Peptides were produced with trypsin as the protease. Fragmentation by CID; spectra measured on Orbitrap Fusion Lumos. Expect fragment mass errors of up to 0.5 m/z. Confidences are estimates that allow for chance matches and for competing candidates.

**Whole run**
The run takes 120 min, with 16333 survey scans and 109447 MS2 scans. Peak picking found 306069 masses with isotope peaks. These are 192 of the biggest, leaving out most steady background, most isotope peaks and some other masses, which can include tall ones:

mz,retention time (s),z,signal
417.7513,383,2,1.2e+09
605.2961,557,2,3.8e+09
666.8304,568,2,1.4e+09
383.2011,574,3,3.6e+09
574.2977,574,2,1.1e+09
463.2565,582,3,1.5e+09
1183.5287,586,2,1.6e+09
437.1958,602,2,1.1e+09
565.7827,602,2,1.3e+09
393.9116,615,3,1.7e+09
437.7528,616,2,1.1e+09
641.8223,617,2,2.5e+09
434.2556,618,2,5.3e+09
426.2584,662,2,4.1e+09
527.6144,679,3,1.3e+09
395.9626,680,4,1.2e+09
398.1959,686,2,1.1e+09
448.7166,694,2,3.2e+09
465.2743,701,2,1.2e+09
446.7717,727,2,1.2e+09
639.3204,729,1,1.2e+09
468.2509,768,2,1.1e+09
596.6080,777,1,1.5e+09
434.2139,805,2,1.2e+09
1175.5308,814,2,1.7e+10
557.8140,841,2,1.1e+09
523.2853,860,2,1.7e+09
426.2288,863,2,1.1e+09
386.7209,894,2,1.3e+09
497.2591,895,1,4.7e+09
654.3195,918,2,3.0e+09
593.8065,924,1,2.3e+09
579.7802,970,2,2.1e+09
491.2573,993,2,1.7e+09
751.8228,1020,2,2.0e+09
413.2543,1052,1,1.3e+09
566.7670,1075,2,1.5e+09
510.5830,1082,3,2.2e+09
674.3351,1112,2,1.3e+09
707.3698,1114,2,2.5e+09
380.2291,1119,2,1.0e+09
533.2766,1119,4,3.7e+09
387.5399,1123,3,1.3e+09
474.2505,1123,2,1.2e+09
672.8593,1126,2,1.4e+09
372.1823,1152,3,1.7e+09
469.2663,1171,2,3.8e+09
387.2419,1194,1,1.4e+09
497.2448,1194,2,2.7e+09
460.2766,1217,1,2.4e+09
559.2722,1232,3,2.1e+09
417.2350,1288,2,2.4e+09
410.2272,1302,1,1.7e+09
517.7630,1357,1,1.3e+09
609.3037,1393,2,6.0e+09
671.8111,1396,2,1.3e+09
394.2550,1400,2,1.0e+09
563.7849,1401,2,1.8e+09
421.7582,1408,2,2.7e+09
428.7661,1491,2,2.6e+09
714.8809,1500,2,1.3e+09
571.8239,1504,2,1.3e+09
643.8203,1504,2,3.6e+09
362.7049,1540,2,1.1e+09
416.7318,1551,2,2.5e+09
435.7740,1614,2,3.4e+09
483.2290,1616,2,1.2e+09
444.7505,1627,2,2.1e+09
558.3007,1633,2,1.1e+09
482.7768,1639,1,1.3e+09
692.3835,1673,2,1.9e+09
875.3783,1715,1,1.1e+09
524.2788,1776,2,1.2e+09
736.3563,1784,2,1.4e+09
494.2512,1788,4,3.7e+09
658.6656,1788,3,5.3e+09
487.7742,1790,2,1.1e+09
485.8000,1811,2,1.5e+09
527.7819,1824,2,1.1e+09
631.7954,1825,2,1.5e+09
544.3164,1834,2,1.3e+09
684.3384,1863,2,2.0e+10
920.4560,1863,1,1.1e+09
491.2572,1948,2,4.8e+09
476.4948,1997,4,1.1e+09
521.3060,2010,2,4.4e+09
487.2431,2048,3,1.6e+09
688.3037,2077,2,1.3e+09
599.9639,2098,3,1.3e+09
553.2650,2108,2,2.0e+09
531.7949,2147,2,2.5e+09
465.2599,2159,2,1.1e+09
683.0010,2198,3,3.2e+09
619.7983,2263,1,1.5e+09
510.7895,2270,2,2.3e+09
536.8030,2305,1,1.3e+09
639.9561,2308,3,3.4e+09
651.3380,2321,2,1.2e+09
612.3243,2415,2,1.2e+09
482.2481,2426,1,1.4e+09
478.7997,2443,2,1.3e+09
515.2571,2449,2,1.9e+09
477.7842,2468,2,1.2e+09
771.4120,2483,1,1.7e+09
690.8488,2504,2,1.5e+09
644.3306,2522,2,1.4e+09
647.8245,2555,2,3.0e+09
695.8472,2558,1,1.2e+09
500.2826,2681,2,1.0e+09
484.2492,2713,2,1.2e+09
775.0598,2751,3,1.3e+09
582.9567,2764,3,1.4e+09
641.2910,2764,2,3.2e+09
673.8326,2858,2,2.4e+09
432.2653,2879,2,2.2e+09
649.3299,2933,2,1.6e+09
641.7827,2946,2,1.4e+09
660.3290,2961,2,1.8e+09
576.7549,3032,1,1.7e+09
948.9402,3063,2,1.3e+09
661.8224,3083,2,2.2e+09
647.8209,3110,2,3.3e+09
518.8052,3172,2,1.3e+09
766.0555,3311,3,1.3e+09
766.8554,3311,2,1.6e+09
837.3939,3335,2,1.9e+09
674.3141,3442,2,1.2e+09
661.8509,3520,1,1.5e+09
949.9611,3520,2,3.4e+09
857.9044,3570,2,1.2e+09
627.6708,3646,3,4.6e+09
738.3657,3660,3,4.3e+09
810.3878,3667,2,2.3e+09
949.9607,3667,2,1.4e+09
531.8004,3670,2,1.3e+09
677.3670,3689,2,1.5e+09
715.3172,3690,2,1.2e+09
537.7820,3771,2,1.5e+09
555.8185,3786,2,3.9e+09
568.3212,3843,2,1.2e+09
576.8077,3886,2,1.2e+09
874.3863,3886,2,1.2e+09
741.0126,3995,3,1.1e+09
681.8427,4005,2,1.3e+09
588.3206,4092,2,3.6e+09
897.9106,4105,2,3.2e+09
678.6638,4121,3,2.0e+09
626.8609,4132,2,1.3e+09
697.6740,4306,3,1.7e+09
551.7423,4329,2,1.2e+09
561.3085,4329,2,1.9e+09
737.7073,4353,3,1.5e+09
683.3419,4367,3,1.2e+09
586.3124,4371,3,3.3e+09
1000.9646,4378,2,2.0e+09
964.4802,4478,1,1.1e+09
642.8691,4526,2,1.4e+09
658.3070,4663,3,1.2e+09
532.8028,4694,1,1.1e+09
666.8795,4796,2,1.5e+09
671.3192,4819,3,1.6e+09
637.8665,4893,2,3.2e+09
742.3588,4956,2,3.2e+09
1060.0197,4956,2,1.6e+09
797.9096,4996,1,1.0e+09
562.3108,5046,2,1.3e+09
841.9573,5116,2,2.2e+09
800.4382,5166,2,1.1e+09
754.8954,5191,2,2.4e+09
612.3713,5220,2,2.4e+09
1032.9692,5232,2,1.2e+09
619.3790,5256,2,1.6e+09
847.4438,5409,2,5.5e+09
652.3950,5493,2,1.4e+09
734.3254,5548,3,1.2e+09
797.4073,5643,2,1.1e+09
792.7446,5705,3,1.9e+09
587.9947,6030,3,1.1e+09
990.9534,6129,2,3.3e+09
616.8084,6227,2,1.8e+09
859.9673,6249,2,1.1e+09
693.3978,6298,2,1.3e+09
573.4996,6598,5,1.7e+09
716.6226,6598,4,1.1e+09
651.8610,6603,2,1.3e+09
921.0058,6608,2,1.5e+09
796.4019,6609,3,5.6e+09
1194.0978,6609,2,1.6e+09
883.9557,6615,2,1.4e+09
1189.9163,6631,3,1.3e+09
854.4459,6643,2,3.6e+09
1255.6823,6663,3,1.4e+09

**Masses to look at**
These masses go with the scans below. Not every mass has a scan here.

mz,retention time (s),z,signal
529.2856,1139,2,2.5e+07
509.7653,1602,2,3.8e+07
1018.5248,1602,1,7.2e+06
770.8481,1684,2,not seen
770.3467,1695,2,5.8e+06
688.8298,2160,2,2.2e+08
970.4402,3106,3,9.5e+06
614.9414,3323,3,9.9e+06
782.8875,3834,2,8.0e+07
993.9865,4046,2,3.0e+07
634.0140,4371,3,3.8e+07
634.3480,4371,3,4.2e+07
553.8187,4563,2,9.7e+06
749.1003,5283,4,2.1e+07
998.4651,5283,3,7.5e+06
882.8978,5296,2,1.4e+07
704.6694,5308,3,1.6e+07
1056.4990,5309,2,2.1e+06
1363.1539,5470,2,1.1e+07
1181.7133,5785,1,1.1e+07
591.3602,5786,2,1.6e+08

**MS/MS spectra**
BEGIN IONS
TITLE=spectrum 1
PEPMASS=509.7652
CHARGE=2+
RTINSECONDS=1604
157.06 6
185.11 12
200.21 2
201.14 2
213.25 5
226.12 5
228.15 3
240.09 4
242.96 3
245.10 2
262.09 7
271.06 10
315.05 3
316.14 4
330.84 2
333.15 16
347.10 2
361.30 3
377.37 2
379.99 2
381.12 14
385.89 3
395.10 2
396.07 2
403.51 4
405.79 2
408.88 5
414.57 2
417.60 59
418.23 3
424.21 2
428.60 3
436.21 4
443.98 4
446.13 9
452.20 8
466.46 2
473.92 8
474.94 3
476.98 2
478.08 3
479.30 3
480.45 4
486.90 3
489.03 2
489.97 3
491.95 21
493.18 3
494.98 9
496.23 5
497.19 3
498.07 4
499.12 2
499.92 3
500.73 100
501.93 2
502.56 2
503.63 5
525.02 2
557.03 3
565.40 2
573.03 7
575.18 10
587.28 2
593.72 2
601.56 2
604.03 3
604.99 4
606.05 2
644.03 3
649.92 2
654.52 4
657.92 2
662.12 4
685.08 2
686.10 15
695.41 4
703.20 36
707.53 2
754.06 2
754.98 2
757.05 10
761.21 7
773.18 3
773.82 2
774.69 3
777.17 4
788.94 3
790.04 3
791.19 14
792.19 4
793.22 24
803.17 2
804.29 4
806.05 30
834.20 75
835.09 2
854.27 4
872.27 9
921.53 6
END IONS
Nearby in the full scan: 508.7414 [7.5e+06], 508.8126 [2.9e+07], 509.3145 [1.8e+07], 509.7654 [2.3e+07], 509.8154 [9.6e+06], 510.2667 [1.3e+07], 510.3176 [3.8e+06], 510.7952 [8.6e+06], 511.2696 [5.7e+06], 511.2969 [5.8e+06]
Labelled peaks: 262.09: y2 +DK, 333.15: y3 +A, 446.13: y4 +I, 575.18: y5 +E, 703.20: y6 +Q, 834.20: y7 +M, 417.60: y7^2+, 473.92: y8^2+ +L, 185.11: b2 +AL, 443.98: b4 +MQ, 573.03: b5 +E, 686.10: b6 +I, 757.05: b7 +A, 872.27: b8 +D, 315.05: y3-H2O, 854.27: b8-H2O, 157.06: a2, 500.73: precursor-H2O^2+, 835.09: y7 isotope
Assignment: ALMQEIADK 99%

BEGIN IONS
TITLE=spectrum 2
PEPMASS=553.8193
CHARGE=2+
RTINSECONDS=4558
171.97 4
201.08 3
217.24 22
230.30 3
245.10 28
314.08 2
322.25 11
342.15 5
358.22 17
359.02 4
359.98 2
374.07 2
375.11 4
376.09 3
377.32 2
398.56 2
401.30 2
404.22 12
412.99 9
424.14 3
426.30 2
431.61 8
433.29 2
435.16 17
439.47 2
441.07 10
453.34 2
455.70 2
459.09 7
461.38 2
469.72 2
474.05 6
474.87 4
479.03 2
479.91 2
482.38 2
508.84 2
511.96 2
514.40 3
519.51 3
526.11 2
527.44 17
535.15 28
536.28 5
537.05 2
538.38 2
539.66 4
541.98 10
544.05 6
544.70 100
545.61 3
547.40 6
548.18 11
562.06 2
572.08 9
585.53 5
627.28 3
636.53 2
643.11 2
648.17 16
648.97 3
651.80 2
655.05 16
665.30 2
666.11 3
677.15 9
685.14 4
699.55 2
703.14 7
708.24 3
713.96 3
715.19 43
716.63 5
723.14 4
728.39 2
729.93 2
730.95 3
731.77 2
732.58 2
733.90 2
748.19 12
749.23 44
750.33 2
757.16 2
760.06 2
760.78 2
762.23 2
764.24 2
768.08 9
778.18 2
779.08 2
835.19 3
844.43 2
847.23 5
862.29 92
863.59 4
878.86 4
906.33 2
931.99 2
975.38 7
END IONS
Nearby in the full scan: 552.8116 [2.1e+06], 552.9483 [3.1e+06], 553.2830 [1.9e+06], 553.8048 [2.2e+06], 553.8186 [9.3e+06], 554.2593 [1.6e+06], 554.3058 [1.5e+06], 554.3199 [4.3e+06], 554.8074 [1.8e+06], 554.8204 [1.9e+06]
Labelled peaks: 404.22: y4, 535.15: y5 +M, 648.17: y6 +I, 749.23: y7 +T, 862.29: y8 +I, 975.38: y9 +L, 245.10: b2 +ML, 358.22: b3 +I, 459.09: b4 +T, 572.08: b5 +I, 703.14: b6 +M, 441.07: b4-H2O, 685.14: b6-H2O, 544.70: precursor-H2O^2+, 359.02: b3 isotope, 536.28: y5 isotope, 648.97: y6 isotope, 750.33: y7 isotope
Assignment: MLITIMGTVK 99%

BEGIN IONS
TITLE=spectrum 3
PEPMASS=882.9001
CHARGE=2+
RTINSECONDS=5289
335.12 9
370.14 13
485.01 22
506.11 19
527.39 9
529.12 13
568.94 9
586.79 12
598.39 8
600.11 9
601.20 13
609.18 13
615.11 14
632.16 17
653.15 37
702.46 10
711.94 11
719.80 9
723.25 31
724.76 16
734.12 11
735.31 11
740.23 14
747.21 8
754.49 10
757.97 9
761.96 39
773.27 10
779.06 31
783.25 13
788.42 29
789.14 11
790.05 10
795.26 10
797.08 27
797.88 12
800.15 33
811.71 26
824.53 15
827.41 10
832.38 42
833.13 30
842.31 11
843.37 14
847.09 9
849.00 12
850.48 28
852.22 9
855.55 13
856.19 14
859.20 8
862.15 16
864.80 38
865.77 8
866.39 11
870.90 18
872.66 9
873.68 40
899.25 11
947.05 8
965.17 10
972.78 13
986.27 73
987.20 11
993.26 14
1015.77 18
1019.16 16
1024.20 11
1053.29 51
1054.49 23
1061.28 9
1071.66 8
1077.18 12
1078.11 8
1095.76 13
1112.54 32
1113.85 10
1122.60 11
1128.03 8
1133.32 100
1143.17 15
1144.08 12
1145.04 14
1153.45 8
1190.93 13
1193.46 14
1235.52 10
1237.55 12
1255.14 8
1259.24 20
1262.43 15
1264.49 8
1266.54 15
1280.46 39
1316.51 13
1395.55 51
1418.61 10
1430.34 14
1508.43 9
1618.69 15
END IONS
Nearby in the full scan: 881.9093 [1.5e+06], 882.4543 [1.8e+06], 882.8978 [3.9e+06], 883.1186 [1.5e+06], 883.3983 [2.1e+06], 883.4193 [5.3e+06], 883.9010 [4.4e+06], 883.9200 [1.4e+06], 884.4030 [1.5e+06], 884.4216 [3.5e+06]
Labelled peaks: 335.12: y3 +STK, 506.11: y5 +GN, 653.15: y6 +F, 800.15: y7 +M[Oxidation], 986.27: y9 +DA, 1133.32: y10 +F, 1280.46: y11 +F, 1395.55: y12 +D, 1508.43: y13 +L, 811.71: y14^2+ +N, 370.14: b4, 485.01: b5 +D, 632.16: b6 +F, 779.06: b7 +F, 965.17: b9 +DA, 1112.54: b10 +M[Oxidation], 1259.24: b11 +F, 1316.51: b12 +G, 1430.34: b13 +N, 1618.69: b15 +ST, 1262.43: y11-H2O, 615.11: b6-NH3, 873.68: precursor-H2O^2+, 987.20: y9 isotope
Assignment: AANLDFFDAM[Oxidation]FGNSTK 99%

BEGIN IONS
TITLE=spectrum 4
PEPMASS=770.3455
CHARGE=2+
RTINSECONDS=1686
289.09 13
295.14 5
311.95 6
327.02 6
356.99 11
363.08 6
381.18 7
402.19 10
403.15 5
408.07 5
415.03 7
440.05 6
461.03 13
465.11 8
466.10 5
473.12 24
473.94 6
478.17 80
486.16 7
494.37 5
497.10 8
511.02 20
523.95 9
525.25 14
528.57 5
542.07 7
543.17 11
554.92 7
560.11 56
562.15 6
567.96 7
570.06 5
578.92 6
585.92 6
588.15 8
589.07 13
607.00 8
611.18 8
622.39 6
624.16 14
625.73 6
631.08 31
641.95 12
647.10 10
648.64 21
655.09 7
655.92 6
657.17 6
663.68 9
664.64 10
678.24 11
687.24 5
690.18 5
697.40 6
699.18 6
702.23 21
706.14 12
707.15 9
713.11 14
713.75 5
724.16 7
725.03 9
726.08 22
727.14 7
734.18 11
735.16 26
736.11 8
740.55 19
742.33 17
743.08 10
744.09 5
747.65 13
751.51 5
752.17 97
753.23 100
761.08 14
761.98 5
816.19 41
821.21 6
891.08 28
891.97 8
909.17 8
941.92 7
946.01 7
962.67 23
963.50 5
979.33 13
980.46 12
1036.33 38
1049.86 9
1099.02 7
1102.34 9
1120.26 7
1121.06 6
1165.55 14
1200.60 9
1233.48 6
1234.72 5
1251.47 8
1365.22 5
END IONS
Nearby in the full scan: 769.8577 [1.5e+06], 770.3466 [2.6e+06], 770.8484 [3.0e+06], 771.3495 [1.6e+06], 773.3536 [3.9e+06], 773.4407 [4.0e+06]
Labelled peaks: 289.09: y2 +NR, 402.19: y3 +I, 473.12: y4 +A, 560.11: y5 +S, 631.08: y6 +A, 702.23: y7 +A, 816.19: y8 +N, 979.33: y9 +Y, 1036.33: y10 +G, 648.64: y12^2+ +ME, 724.16: b6, 909.17: b8 +NA, 1251.47: b12, 542.07: y5-H2O, 356.99: b3-H2O, 706.14: b6-H2O, 821.21: b7-NH3, 891.08: b8-H2O, 1120.26: b11-H2O, 543.17: y5-NH3 or b5-H2O, 761.08: precursor-H2O^2+, 473.94: y4 isotope, 891.97: b8-H2O isotope, 1121.06: b11-H2O isotope
Assignment: ENMEGYNAASAINR 99%

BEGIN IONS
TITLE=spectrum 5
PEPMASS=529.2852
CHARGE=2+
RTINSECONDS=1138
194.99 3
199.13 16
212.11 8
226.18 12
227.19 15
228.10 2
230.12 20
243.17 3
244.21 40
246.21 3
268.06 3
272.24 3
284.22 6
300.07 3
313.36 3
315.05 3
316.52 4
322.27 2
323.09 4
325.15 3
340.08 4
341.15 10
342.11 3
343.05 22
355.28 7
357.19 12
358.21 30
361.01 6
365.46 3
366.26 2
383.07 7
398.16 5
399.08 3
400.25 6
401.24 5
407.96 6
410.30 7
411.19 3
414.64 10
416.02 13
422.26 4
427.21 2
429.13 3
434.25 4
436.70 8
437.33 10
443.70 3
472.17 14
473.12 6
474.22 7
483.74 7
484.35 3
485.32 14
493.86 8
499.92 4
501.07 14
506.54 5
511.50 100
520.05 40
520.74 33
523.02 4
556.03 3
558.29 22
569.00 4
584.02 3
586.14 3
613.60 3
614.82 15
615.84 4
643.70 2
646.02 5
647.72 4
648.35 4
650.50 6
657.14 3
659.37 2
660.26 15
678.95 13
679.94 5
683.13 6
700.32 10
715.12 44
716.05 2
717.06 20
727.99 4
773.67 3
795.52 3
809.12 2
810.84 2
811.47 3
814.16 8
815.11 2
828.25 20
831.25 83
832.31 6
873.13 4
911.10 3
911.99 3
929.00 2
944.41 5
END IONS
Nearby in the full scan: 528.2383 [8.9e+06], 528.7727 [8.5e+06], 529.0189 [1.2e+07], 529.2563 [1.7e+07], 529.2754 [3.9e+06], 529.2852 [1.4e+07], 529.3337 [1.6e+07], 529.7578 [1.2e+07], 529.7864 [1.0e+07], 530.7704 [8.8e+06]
Labelled peaks: 361.01: y3 +GER, 474.22: y4 +L, 660.26: y6 +GE, 717.06: y7 +G, 831.25: y8 +N, 944.41: y9 +L, 227.19: b2 +IL, 341.15: b3 +N, 398.16: b4 +G, 343.05: y3-H2O, 700.32: y7-NH3, 323.09: b3-H2O, 437.33: b5-H2O, 199.13: a2, 520.05: precursor-H2O^2+, 832.31: y8 isotope
Assignment: ILNGGELGER 70%

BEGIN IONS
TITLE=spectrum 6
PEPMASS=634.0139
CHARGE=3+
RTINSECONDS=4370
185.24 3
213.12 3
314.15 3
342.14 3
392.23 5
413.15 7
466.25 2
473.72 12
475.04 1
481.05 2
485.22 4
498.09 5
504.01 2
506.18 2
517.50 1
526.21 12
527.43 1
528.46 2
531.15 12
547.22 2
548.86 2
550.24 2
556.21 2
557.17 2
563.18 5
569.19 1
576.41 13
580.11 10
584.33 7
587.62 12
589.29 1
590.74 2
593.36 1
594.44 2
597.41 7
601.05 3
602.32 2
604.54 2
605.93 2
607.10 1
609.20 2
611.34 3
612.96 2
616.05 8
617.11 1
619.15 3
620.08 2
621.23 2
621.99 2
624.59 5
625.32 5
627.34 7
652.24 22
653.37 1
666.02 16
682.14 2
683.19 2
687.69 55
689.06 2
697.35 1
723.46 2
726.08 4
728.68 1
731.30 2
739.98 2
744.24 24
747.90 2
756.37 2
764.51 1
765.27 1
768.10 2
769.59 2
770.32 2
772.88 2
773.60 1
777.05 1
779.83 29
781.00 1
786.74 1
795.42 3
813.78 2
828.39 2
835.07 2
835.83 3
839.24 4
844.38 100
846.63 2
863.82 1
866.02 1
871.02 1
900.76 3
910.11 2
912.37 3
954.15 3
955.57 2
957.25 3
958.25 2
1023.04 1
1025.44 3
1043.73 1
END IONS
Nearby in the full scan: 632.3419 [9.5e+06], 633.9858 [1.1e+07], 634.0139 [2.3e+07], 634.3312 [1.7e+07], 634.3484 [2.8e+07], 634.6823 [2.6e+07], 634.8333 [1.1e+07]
Labelled peaks: 627.34: y6, 473.72: y8^2+ +YR, 531.15: y9^2+ +D, 587.62: y10^2+ +L, 652.24: y11^2+ +E, 687.69: y12^2+ +A, 744.24: y13^2+ +I, 779.83: y14^2+ +A, 844.38: y15^2+ +E, 213.12: b2 +VL, 342.14: b3 +E, 413.15: b4 +A, 526.21: b5 +I, 597.41: b6 +A
Assignment: VLEAIAELDYRPNAVAR 99%

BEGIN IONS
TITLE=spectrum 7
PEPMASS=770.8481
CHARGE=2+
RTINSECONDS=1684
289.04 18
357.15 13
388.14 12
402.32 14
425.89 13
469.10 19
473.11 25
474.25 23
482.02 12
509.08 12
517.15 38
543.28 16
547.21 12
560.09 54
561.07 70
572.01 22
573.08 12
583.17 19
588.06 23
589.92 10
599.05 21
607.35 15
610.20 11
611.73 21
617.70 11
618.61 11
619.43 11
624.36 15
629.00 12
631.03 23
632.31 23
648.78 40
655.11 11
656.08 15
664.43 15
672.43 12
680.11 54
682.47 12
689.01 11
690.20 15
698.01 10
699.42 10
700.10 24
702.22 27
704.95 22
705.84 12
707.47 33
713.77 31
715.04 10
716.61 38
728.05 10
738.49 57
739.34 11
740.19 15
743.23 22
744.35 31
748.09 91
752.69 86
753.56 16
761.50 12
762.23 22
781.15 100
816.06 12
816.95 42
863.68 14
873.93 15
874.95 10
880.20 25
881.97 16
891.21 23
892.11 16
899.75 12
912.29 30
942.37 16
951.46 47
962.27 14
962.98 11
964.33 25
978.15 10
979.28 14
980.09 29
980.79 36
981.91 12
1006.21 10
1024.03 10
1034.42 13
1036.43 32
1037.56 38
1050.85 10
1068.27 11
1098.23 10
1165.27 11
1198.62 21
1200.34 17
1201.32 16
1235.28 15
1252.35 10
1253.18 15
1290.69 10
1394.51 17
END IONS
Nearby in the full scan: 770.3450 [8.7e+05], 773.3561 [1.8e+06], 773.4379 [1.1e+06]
Labelled peaks: 289.04: y2 +NR, 473.11: y4 +AI, 560.09: y5 +S, 631.03: y6 +A, 702.22: y7 +A, 979.28: y9 +YN, 1036.43: y10 +G, 1165.27: y11 +E, 583.17: y11^2+, 648.78: y12^2+ +M, 561.07: b5, 980.09: b9, 891.21: b8-H2O, 962.27: b9-H2O or y9-NH3, 761.50: precursor-H2O^2+, 892.11: b8-H2O isotope
Assignment: ENMEGYNAASAINR with an M+1 precursor 99%

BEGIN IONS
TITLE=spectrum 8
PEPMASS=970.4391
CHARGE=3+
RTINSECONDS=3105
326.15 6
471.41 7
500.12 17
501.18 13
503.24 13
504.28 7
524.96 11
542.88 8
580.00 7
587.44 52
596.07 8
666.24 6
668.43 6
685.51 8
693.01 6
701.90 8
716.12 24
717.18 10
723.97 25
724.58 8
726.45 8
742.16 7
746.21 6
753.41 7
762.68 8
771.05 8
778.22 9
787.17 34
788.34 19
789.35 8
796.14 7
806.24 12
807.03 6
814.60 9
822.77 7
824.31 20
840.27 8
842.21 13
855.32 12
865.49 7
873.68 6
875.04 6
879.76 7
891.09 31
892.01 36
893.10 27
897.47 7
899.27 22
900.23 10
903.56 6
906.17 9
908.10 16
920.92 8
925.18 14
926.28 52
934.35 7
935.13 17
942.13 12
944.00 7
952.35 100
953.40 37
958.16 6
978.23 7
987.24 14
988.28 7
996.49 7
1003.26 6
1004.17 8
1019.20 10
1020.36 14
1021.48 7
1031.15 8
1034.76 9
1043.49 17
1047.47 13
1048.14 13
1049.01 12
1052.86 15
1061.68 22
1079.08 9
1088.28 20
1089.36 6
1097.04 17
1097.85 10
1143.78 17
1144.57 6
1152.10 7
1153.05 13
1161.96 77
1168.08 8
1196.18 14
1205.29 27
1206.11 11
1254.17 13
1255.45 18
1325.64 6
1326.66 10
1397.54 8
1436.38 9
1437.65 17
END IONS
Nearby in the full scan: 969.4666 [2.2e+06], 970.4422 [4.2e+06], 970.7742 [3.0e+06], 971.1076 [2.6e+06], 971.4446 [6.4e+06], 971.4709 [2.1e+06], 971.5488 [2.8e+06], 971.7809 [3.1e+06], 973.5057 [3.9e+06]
Labelled peaks: 500.12: y4, 587.44: y5 +S, 716.12: y6 +E, 787.17: y7 +A, 987.24: y9 +SL, 840.27: y17^2+, 906.17: y18^2+ +M, 926.28: b18^2+, 1061.68: b21^2+ +ASL, 1097.04: b22^2+ +A, 1161.96: b23^2+ +E, 1205.29: b24^2+ +S, 952.35: b19-H2O^2+ or b9-NH3, 717.18: y6 isotope, 788.34: y7 isotope, 988.28: y9 isotope
Assignment: SIEQSSAEHEMTTSSTSGASLAESPLDR with an M+1 precursor 70%; else SIEQ[Deamidated]SSAEHEMTTSSTSGASLAESPLDR 10%
The extra dalton could be deamidation or an isotope peak.

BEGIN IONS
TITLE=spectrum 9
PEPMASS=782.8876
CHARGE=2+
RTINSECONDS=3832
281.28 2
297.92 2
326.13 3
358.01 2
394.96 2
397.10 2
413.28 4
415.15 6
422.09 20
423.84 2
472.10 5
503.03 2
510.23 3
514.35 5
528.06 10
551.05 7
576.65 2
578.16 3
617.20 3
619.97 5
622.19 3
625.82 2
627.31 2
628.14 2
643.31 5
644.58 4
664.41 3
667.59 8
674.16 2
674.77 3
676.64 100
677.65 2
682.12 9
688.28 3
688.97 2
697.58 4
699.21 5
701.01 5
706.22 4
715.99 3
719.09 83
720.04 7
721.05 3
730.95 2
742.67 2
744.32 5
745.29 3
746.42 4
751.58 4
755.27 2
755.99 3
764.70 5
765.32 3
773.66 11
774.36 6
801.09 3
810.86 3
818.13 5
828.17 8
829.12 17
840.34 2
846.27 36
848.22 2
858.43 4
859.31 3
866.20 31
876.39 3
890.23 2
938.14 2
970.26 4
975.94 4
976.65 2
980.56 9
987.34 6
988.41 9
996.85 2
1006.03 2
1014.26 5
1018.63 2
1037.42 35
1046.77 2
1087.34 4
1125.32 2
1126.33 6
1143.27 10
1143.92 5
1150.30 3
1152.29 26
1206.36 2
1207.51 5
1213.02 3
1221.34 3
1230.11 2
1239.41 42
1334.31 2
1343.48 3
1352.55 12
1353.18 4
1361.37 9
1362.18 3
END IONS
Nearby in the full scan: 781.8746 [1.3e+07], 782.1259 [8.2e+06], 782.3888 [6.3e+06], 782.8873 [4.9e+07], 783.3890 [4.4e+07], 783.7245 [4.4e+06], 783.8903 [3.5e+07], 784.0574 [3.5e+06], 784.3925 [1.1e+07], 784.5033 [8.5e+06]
Labelled peaks: 422.09: y4, 551.05: y5 +E, 622.19: y6 +A, 719.09: y7 +P, 866.20: y8 +F, 980.56: y9 +N, 1037.42: y10 +G, 1152.29: y11 +D, 1239.41: y12 +S, 1352.55: y13 +I, 676.64: y13^2+, 326.13: b3 +LVI, 528.06: b5 +SD, 699.21: b7 +GN, 846.27: b8 +F, 1014.26: b10 +PA, 1143.27: b11 +E, 1361.37: b13 +SM, 848.22: y8-H2O, 1221.34: y12-H2O, 667.59: y13-H2O^2+, 682.12: b7-NH3, 828.17: b8-H2O, 829.12: b8-NH3, 1125.32: b11-H2O, 1126.33: b11-NH3, 1343.48: b13-H2O, 773.66: precursor-H2O^2+, 720.04: y7 isotope, 1362.18: b13 isotope
Assignment: LVISDGNFPAESMGK 99%

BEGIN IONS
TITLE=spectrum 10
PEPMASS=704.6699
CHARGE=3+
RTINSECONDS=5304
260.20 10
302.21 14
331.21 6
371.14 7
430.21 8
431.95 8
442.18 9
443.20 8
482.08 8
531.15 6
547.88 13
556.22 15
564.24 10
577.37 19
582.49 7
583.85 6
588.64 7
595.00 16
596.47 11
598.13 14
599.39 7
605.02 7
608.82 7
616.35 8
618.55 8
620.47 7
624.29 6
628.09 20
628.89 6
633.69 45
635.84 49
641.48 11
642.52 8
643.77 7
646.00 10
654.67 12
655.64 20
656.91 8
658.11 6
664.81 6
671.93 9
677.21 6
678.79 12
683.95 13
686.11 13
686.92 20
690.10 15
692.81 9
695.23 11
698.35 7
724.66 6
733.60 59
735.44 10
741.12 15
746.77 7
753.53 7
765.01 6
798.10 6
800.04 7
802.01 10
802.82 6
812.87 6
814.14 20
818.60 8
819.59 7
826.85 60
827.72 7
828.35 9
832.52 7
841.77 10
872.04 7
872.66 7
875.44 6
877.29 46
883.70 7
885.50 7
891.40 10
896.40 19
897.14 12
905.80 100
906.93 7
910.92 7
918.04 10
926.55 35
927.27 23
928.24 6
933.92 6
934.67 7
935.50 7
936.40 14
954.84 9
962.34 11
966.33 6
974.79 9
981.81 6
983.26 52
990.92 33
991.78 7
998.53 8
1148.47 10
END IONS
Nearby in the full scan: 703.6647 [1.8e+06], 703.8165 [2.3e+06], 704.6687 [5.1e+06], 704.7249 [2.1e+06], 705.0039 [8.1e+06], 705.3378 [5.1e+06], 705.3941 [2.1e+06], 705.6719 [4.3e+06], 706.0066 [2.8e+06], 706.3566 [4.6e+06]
Labelled peaks: 260.20: y2 +LK, 741.12: y7, 927.27: y8 +W, 633.69: y13^2+, 690.10: y14^2+ +I, 733.60: y15^2+ +S, 826.85: y16^2+ +W, 877.29: y17^2+ +T, 905.80: y18^2+ +G, 962.34: y19^2+ +L, 990.92: y20^2+ +G, 302.21: b3 +MGL, 646.00: b6 +GTW, 686.11: b14^2+, 926.55: b19^2+, 983.26: b20^2+ +L, 628.09: b6-H2O, 828.35: b8-H2O, 628.89: b6-H2O isotope, 928.24: y8 isotope
Assignment: MGLGTWSIGGGPAWGGDHDLK 99%

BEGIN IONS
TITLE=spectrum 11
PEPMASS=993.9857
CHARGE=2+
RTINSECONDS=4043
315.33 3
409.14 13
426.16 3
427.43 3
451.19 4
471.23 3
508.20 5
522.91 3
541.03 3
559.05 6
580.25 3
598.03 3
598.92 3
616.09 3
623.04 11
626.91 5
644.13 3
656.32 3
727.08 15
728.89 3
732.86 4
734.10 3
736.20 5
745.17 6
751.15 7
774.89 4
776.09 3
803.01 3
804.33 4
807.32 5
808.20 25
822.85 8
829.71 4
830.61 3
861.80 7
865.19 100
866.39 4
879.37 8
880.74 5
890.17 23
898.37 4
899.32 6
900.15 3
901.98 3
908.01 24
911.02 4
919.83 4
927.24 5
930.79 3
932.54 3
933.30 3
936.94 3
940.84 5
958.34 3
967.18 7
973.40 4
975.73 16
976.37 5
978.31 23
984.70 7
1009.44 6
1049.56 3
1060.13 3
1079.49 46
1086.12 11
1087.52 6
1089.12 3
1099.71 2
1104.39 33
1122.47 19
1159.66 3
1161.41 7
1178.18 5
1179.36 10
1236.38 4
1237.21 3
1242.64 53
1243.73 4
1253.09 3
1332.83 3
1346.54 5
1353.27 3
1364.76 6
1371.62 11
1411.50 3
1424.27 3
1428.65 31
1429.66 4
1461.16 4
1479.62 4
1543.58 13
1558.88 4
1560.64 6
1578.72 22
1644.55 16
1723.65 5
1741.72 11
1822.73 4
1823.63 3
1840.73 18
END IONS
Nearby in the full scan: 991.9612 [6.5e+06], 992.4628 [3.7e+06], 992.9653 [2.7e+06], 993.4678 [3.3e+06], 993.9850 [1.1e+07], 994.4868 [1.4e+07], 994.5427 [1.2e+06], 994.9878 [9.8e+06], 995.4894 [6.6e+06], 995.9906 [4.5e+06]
Labelled peaks: 409.14: y3 +YVK, 508.20: y4 +V, 623.04: y5 +D, 751.15: y6 +Q, 808.20: y7 +G, 865.19: y8 +G, 978.31: y9 +L, 1079.49: y10 +T, 1242.64: y11 +Y, 1371.62: y12 +E, 1428.65: y13 +G, 1543.58: y14 +D, 1644.55: y15 +T, 879.37: y16^2+ +L, 908.01: y17^2+ +G, 559.05: b6, 616.09: b7 +G, 745.17: b8 +E, 1009.44: b10 +YT, 1122.47: b11 +L, 1179.36: b12 +G, 1236.38: b13 +G, 1479.62: b15 +QD, 1578.72: b16 +V, 1741.72: b17 +Y, 1840.73: b18 +V, 1411.50: y13-NH3, 426.16: b5-H2O, 541.03: b6-H2O, 598.03: b7-H2O, 727.08: b8-H2O, 890.17: b9-H2O, 1104.39: b11-H2O, 1161.41: b12-H2O, 1346.54: b14-H2O, 1560.64: b16-H2O, 1723.65: b17-H2O, 1822.73: b18-H2O, 1237.21: b13 isotope, 1243.73: y11 isotope, 1429.66: y13 isotope
Assignment: ATGLTDGEYTLGGQDVYVK 99%

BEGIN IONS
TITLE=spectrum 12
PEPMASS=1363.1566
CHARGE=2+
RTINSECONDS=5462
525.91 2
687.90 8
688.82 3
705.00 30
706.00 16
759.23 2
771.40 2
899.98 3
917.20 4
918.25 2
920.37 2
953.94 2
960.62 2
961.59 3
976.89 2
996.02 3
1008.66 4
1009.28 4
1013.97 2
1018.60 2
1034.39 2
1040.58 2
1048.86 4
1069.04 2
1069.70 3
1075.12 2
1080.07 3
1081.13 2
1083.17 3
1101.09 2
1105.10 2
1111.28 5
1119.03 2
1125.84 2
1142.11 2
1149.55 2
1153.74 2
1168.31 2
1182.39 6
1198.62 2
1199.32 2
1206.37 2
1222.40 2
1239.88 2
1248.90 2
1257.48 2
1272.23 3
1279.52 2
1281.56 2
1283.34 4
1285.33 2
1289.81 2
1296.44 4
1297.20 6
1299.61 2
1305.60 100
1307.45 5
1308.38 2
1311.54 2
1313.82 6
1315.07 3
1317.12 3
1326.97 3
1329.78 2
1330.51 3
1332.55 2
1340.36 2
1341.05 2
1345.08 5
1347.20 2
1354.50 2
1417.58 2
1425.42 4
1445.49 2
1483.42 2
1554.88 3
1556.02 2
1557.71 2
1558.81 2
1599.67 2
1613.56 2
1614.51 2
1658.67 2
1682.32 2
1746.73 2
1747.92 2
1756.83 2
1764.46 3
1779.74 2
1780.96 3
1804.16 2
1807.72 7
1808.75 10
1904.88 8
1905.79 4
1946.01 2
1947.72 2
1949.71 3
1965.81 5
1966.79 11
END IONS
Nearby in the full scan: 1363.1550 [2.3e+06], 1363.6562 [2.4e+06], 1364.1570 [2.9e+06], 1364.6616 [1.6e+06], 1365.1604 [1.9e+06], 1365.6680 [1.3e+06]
Labelled peaks: 705.00: y6, 917.20: y8 +PD, 1425.42: y13, 1965.81: y19, 1305.60: y24^2+, 1040.58: b9, 1111.28: b10 +A, 1198.62: b11 +S, 1557.71: b15, 1807.72: b17 +SY, 1904.88: b18 +P, 1947.72: y19-H2O, 706.00: y6 isotope, 918.25: y8 isotope, 1558.81: b15 isotope, 1905.79: b18 isotope
Assignment: DLLFNRPLAASTGSNSYPDNIGDMR with an M+1 precursor 98%

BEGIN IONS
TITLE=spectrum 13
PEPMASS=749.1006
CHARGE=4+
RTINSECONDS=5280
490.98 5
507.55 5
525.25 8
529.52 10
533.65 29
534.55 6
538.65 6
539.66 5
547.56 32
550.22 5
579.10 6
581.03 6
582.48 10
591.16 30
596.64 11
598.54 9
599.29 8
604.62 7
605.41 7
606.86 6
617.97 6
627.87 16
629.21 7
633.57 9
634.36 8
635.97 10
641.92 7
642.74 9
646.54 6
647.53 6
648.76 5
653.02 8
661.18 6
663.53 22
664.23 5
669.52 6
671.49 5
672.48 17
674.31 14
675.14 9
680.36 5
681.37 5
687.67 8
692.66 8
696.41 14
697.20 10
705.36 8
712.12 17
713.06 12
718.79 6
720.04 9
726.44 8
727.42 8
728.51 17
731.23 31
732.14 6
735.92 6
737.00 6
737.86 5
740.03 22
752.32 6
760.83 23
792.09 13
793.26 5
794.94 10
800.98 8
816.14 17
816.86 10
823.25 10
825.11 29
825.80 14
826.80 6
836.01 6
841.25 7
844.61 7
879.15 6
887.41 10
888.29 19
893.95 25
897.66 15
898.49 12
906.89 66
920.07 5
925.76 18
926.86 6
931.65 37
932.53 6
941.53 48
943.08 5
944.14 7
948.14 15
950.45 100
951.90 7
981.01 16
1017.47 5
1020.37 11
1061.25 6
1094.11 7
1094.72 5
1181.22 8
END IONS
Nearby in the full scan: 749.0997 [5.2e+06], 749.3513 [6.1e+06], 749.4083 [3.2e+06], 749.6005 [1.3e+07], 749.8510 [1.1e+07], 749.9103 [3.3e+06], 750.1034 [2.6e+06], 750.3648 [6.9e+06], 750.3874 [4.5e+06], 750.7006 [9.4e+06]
Labelled peaks: 760.83: y13^2+, 825.80: y14^2+ +E, 906.89: y15^2+ +Y, 950.45: y16^2+ +S, 547.56: b10^2+, 591.16: b11^2+ +S, 1020.37: b18^2+, 941.53: y16-H2O^2+
Assignment: AEIGDHDENISYEQSITHLETYFPGK 99%

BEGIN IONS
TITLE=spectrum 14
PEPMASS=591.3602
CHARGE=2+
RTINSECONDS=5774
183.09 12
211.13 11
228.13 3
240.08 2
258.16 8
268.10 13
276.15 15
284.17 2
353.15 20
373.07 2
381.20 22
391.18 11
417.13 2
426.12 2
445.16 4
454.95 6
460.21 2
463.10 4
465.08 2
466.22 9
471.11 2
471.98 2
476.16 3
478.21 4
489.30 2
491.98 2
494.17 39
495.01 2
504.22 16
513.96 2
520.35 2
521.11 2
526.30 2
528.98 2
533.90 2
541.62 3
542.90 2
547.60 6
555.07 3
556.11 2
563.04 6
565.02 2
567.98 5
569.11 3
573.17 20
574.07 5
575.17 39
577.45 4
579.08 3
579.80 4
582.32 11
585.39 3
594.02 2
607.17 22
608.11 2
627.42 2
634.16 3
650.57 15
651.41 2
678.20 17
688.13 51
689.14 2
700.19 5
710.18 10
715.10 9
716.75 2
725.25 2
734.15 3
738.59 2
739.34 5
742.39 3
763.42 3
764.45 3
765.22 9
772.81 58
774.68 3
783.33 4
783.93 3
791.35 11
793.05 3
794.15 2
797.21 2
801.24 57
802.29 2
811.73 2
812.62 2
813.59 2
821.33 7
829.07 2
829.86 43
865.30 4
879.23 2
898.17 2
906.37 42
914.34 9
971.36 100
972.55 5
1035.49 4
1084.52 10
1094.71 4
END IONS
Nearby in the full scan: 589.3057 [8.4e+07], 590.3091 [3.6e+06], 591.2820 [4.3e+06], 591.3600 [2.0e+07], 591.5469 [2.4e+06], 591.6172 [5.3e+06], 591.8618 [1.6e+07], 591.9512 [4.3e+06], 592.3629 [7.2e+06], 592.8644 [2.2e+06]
Labelled peaks: 276.15: y2 +EK, 391.18: y3 +D, 504.22: y4 +L, 575.17: y5 +A, 688.13: y6 +I, 801.24: y7 +L, 914.34: y8 +L, 971.36: y9 +G, 1084.52: y10 +L, 211.13: b2 +PL, 268.10: b3 +G, 381.20: b4 +L, 494.17: b5 +L, 607.17: b6 +I, 678.20: b7 +A, 791.35: b8 +L, 906.37: b9 +D, 1035.49: b10 +E, 783.33: y7-H2O, 476.16: b5-H2O, 183.09: a2, 240.08: a3, 353.15: a4, 466.22: a5, 763.42: a8, 582.32: precursor-H2O^2+, 495.01: b5 isotope, 608.11: b6 isotope, 689.14: y6 isotope, 802.29: y7 isotope, 972.55: y9 isotope
Assignment: PLGLLIALDEK 99%

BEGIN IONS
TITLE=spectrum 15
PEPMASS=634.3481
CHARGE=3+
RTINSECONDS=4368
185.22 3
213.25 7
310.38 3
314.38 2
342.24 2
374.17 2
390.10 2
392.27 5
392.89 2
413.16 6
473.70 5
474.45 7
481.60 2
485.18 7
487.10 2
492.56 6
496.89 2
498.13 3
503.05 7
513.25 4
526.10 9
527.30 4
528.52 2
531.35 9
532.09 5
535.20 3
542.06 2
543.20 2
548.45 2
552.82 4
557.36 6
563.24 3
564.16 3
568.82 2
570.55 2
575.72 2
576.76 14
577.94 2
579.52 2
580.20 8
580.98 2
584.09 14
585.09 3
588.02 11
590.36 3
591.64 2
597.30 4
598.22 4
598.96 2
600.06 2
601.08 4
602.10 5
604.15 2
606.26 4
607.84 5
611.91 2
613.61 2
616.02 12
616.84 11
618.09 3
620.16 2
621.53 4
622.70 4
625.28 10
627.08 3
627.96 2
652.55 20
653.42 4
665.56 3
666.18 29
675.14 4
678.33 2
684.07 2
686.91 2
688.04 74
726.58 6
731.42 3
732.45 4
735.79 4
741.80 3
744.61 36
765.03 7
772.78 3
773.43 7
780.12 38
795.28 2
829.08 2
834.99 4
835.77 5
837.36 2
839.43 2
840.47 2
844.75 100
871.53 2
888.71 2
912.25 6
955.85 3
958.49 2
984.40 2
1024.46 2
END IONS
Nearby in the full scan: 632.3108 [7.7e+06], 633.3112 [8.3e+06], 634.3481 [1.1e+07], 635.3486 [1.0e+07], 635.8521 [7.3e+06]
Labelled peaks: 531.35: y9^2+, 588.02: y10^2+ +L, 652.55: y11^2+ +E, 688.04: y12^2+ +A, 744.61: y13^2+ +I, 780.12: y14^2+ +A, 844.75: y15^2+ +E, 342.24: b3 +VLE, 413.16: b4 +A, 526.10: b5 +I, 597.30: b6 +A, 839.43: b8 +EL
Assignment: VLEAIAELDYRPNAVAR with an M+1 precursor 99%

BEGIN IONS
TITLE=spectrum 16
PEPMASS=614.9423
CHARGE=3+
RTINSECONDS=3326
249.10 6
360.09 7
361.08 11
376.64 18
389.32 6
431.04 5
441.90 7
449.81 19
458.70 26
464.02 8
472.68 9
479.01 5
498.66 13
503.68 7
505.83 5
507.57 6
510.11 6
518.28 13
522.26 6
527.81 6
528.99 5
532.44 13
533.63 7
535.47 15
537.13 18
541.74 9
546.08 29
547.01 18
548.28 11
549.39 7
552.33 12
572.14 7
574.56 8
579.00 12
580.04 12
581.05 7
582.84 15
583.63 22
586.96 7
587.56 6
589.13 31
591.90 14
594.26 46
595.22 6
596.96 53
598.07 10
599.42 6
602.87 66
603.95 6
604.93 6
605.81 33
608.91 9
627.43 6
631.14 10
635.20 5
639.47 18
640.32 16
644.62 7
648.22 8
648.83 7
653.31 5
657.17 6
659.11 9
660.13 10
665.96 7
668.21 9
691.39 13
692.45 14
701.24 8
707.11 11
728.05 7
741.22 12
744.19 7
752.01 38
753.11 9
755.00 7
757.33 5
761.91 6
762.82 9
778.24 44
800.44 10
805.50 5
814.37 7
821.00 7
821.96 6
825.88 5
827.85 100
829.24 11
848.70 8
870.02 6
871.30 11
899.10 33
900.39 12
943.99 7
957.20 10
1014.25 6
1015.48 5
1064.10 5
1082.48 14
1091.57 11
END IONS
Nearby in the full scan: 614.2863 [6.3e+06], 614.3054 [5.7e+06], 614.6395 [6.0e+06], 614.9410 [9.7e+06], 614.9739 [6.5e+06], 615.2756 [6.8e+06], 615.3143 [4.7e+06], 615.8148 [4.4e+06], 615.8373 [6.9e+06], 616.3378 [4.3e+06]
Labelled peaks: 361.08: y3 +EGR, 589.13: y4 +C[Nethylmaleimide], 752.01: y5 +Y, 376.64: y5^2+, 899.10: y6 +F, 778.24: y11^2+, 827.85: y12^2+ +V, 552.33: y12^3+, 871.30: y13^2+ +S, 668.21: b6, 472.68: b8^2+ +YI, 546.08: b9^2+ +F, 537.13: b9-H2O^2+, 608.91: precursor-H2O^3+, 753.11: y5 isotope
Assignment: TSVNEHYIFYC[Nethylmaleimide]EGR 99%

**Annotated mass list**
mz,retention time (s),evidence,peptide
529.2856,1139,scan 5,ILNGGELGER (uncertain)
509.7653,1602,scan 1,ALMQEIADK
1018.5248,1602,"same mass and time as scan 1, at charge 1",ALMQEIADK
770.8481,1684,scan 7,ENMEGYNAASAINR with an M+1 precursor
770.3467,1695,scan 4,ENMEGYNAASAINR
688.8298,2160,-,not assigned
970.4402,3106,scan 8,SIEQSSAEHEMTTSSTSGASLAESPLDR with an M+1 precursor (uncertain)
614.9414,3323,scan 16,TSVNEHYIFYC[Nethylmaleimide]EGR
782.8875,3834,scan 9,LVISDGNFPAESMGK
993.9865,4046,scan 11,ATGLTDGEYTLGGQDVYVK
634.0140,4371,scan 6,VLEAIAELDYRPNAVAR
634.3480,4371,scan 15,VLEAIAELDYRPNAVAR with an M+1 precursor
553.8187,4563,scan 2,MLITIMGTVK
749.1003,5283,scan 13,AEIGDHDENISYEQSITHLETYFPGK
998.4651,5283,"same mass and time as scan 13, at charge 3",AEIGDHDENISYEQSITHLETYFPGK
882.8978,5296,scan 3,AANLDFFDAM[Oxidation]FGNSTK
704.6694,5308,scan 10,MGLGTWSIGGGPAWGGDHDLK
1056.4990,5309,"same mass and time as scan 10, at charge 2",MGLGTWSIGGGPAWGGDHDLK
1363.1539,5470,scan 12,DLLFNRPLAASTGSNSYPDNIGDMR with an M+1 precursor
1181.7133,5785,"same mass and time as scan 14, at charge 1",PLGLLIALDEK
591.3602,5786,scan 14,PLGLLIALDEK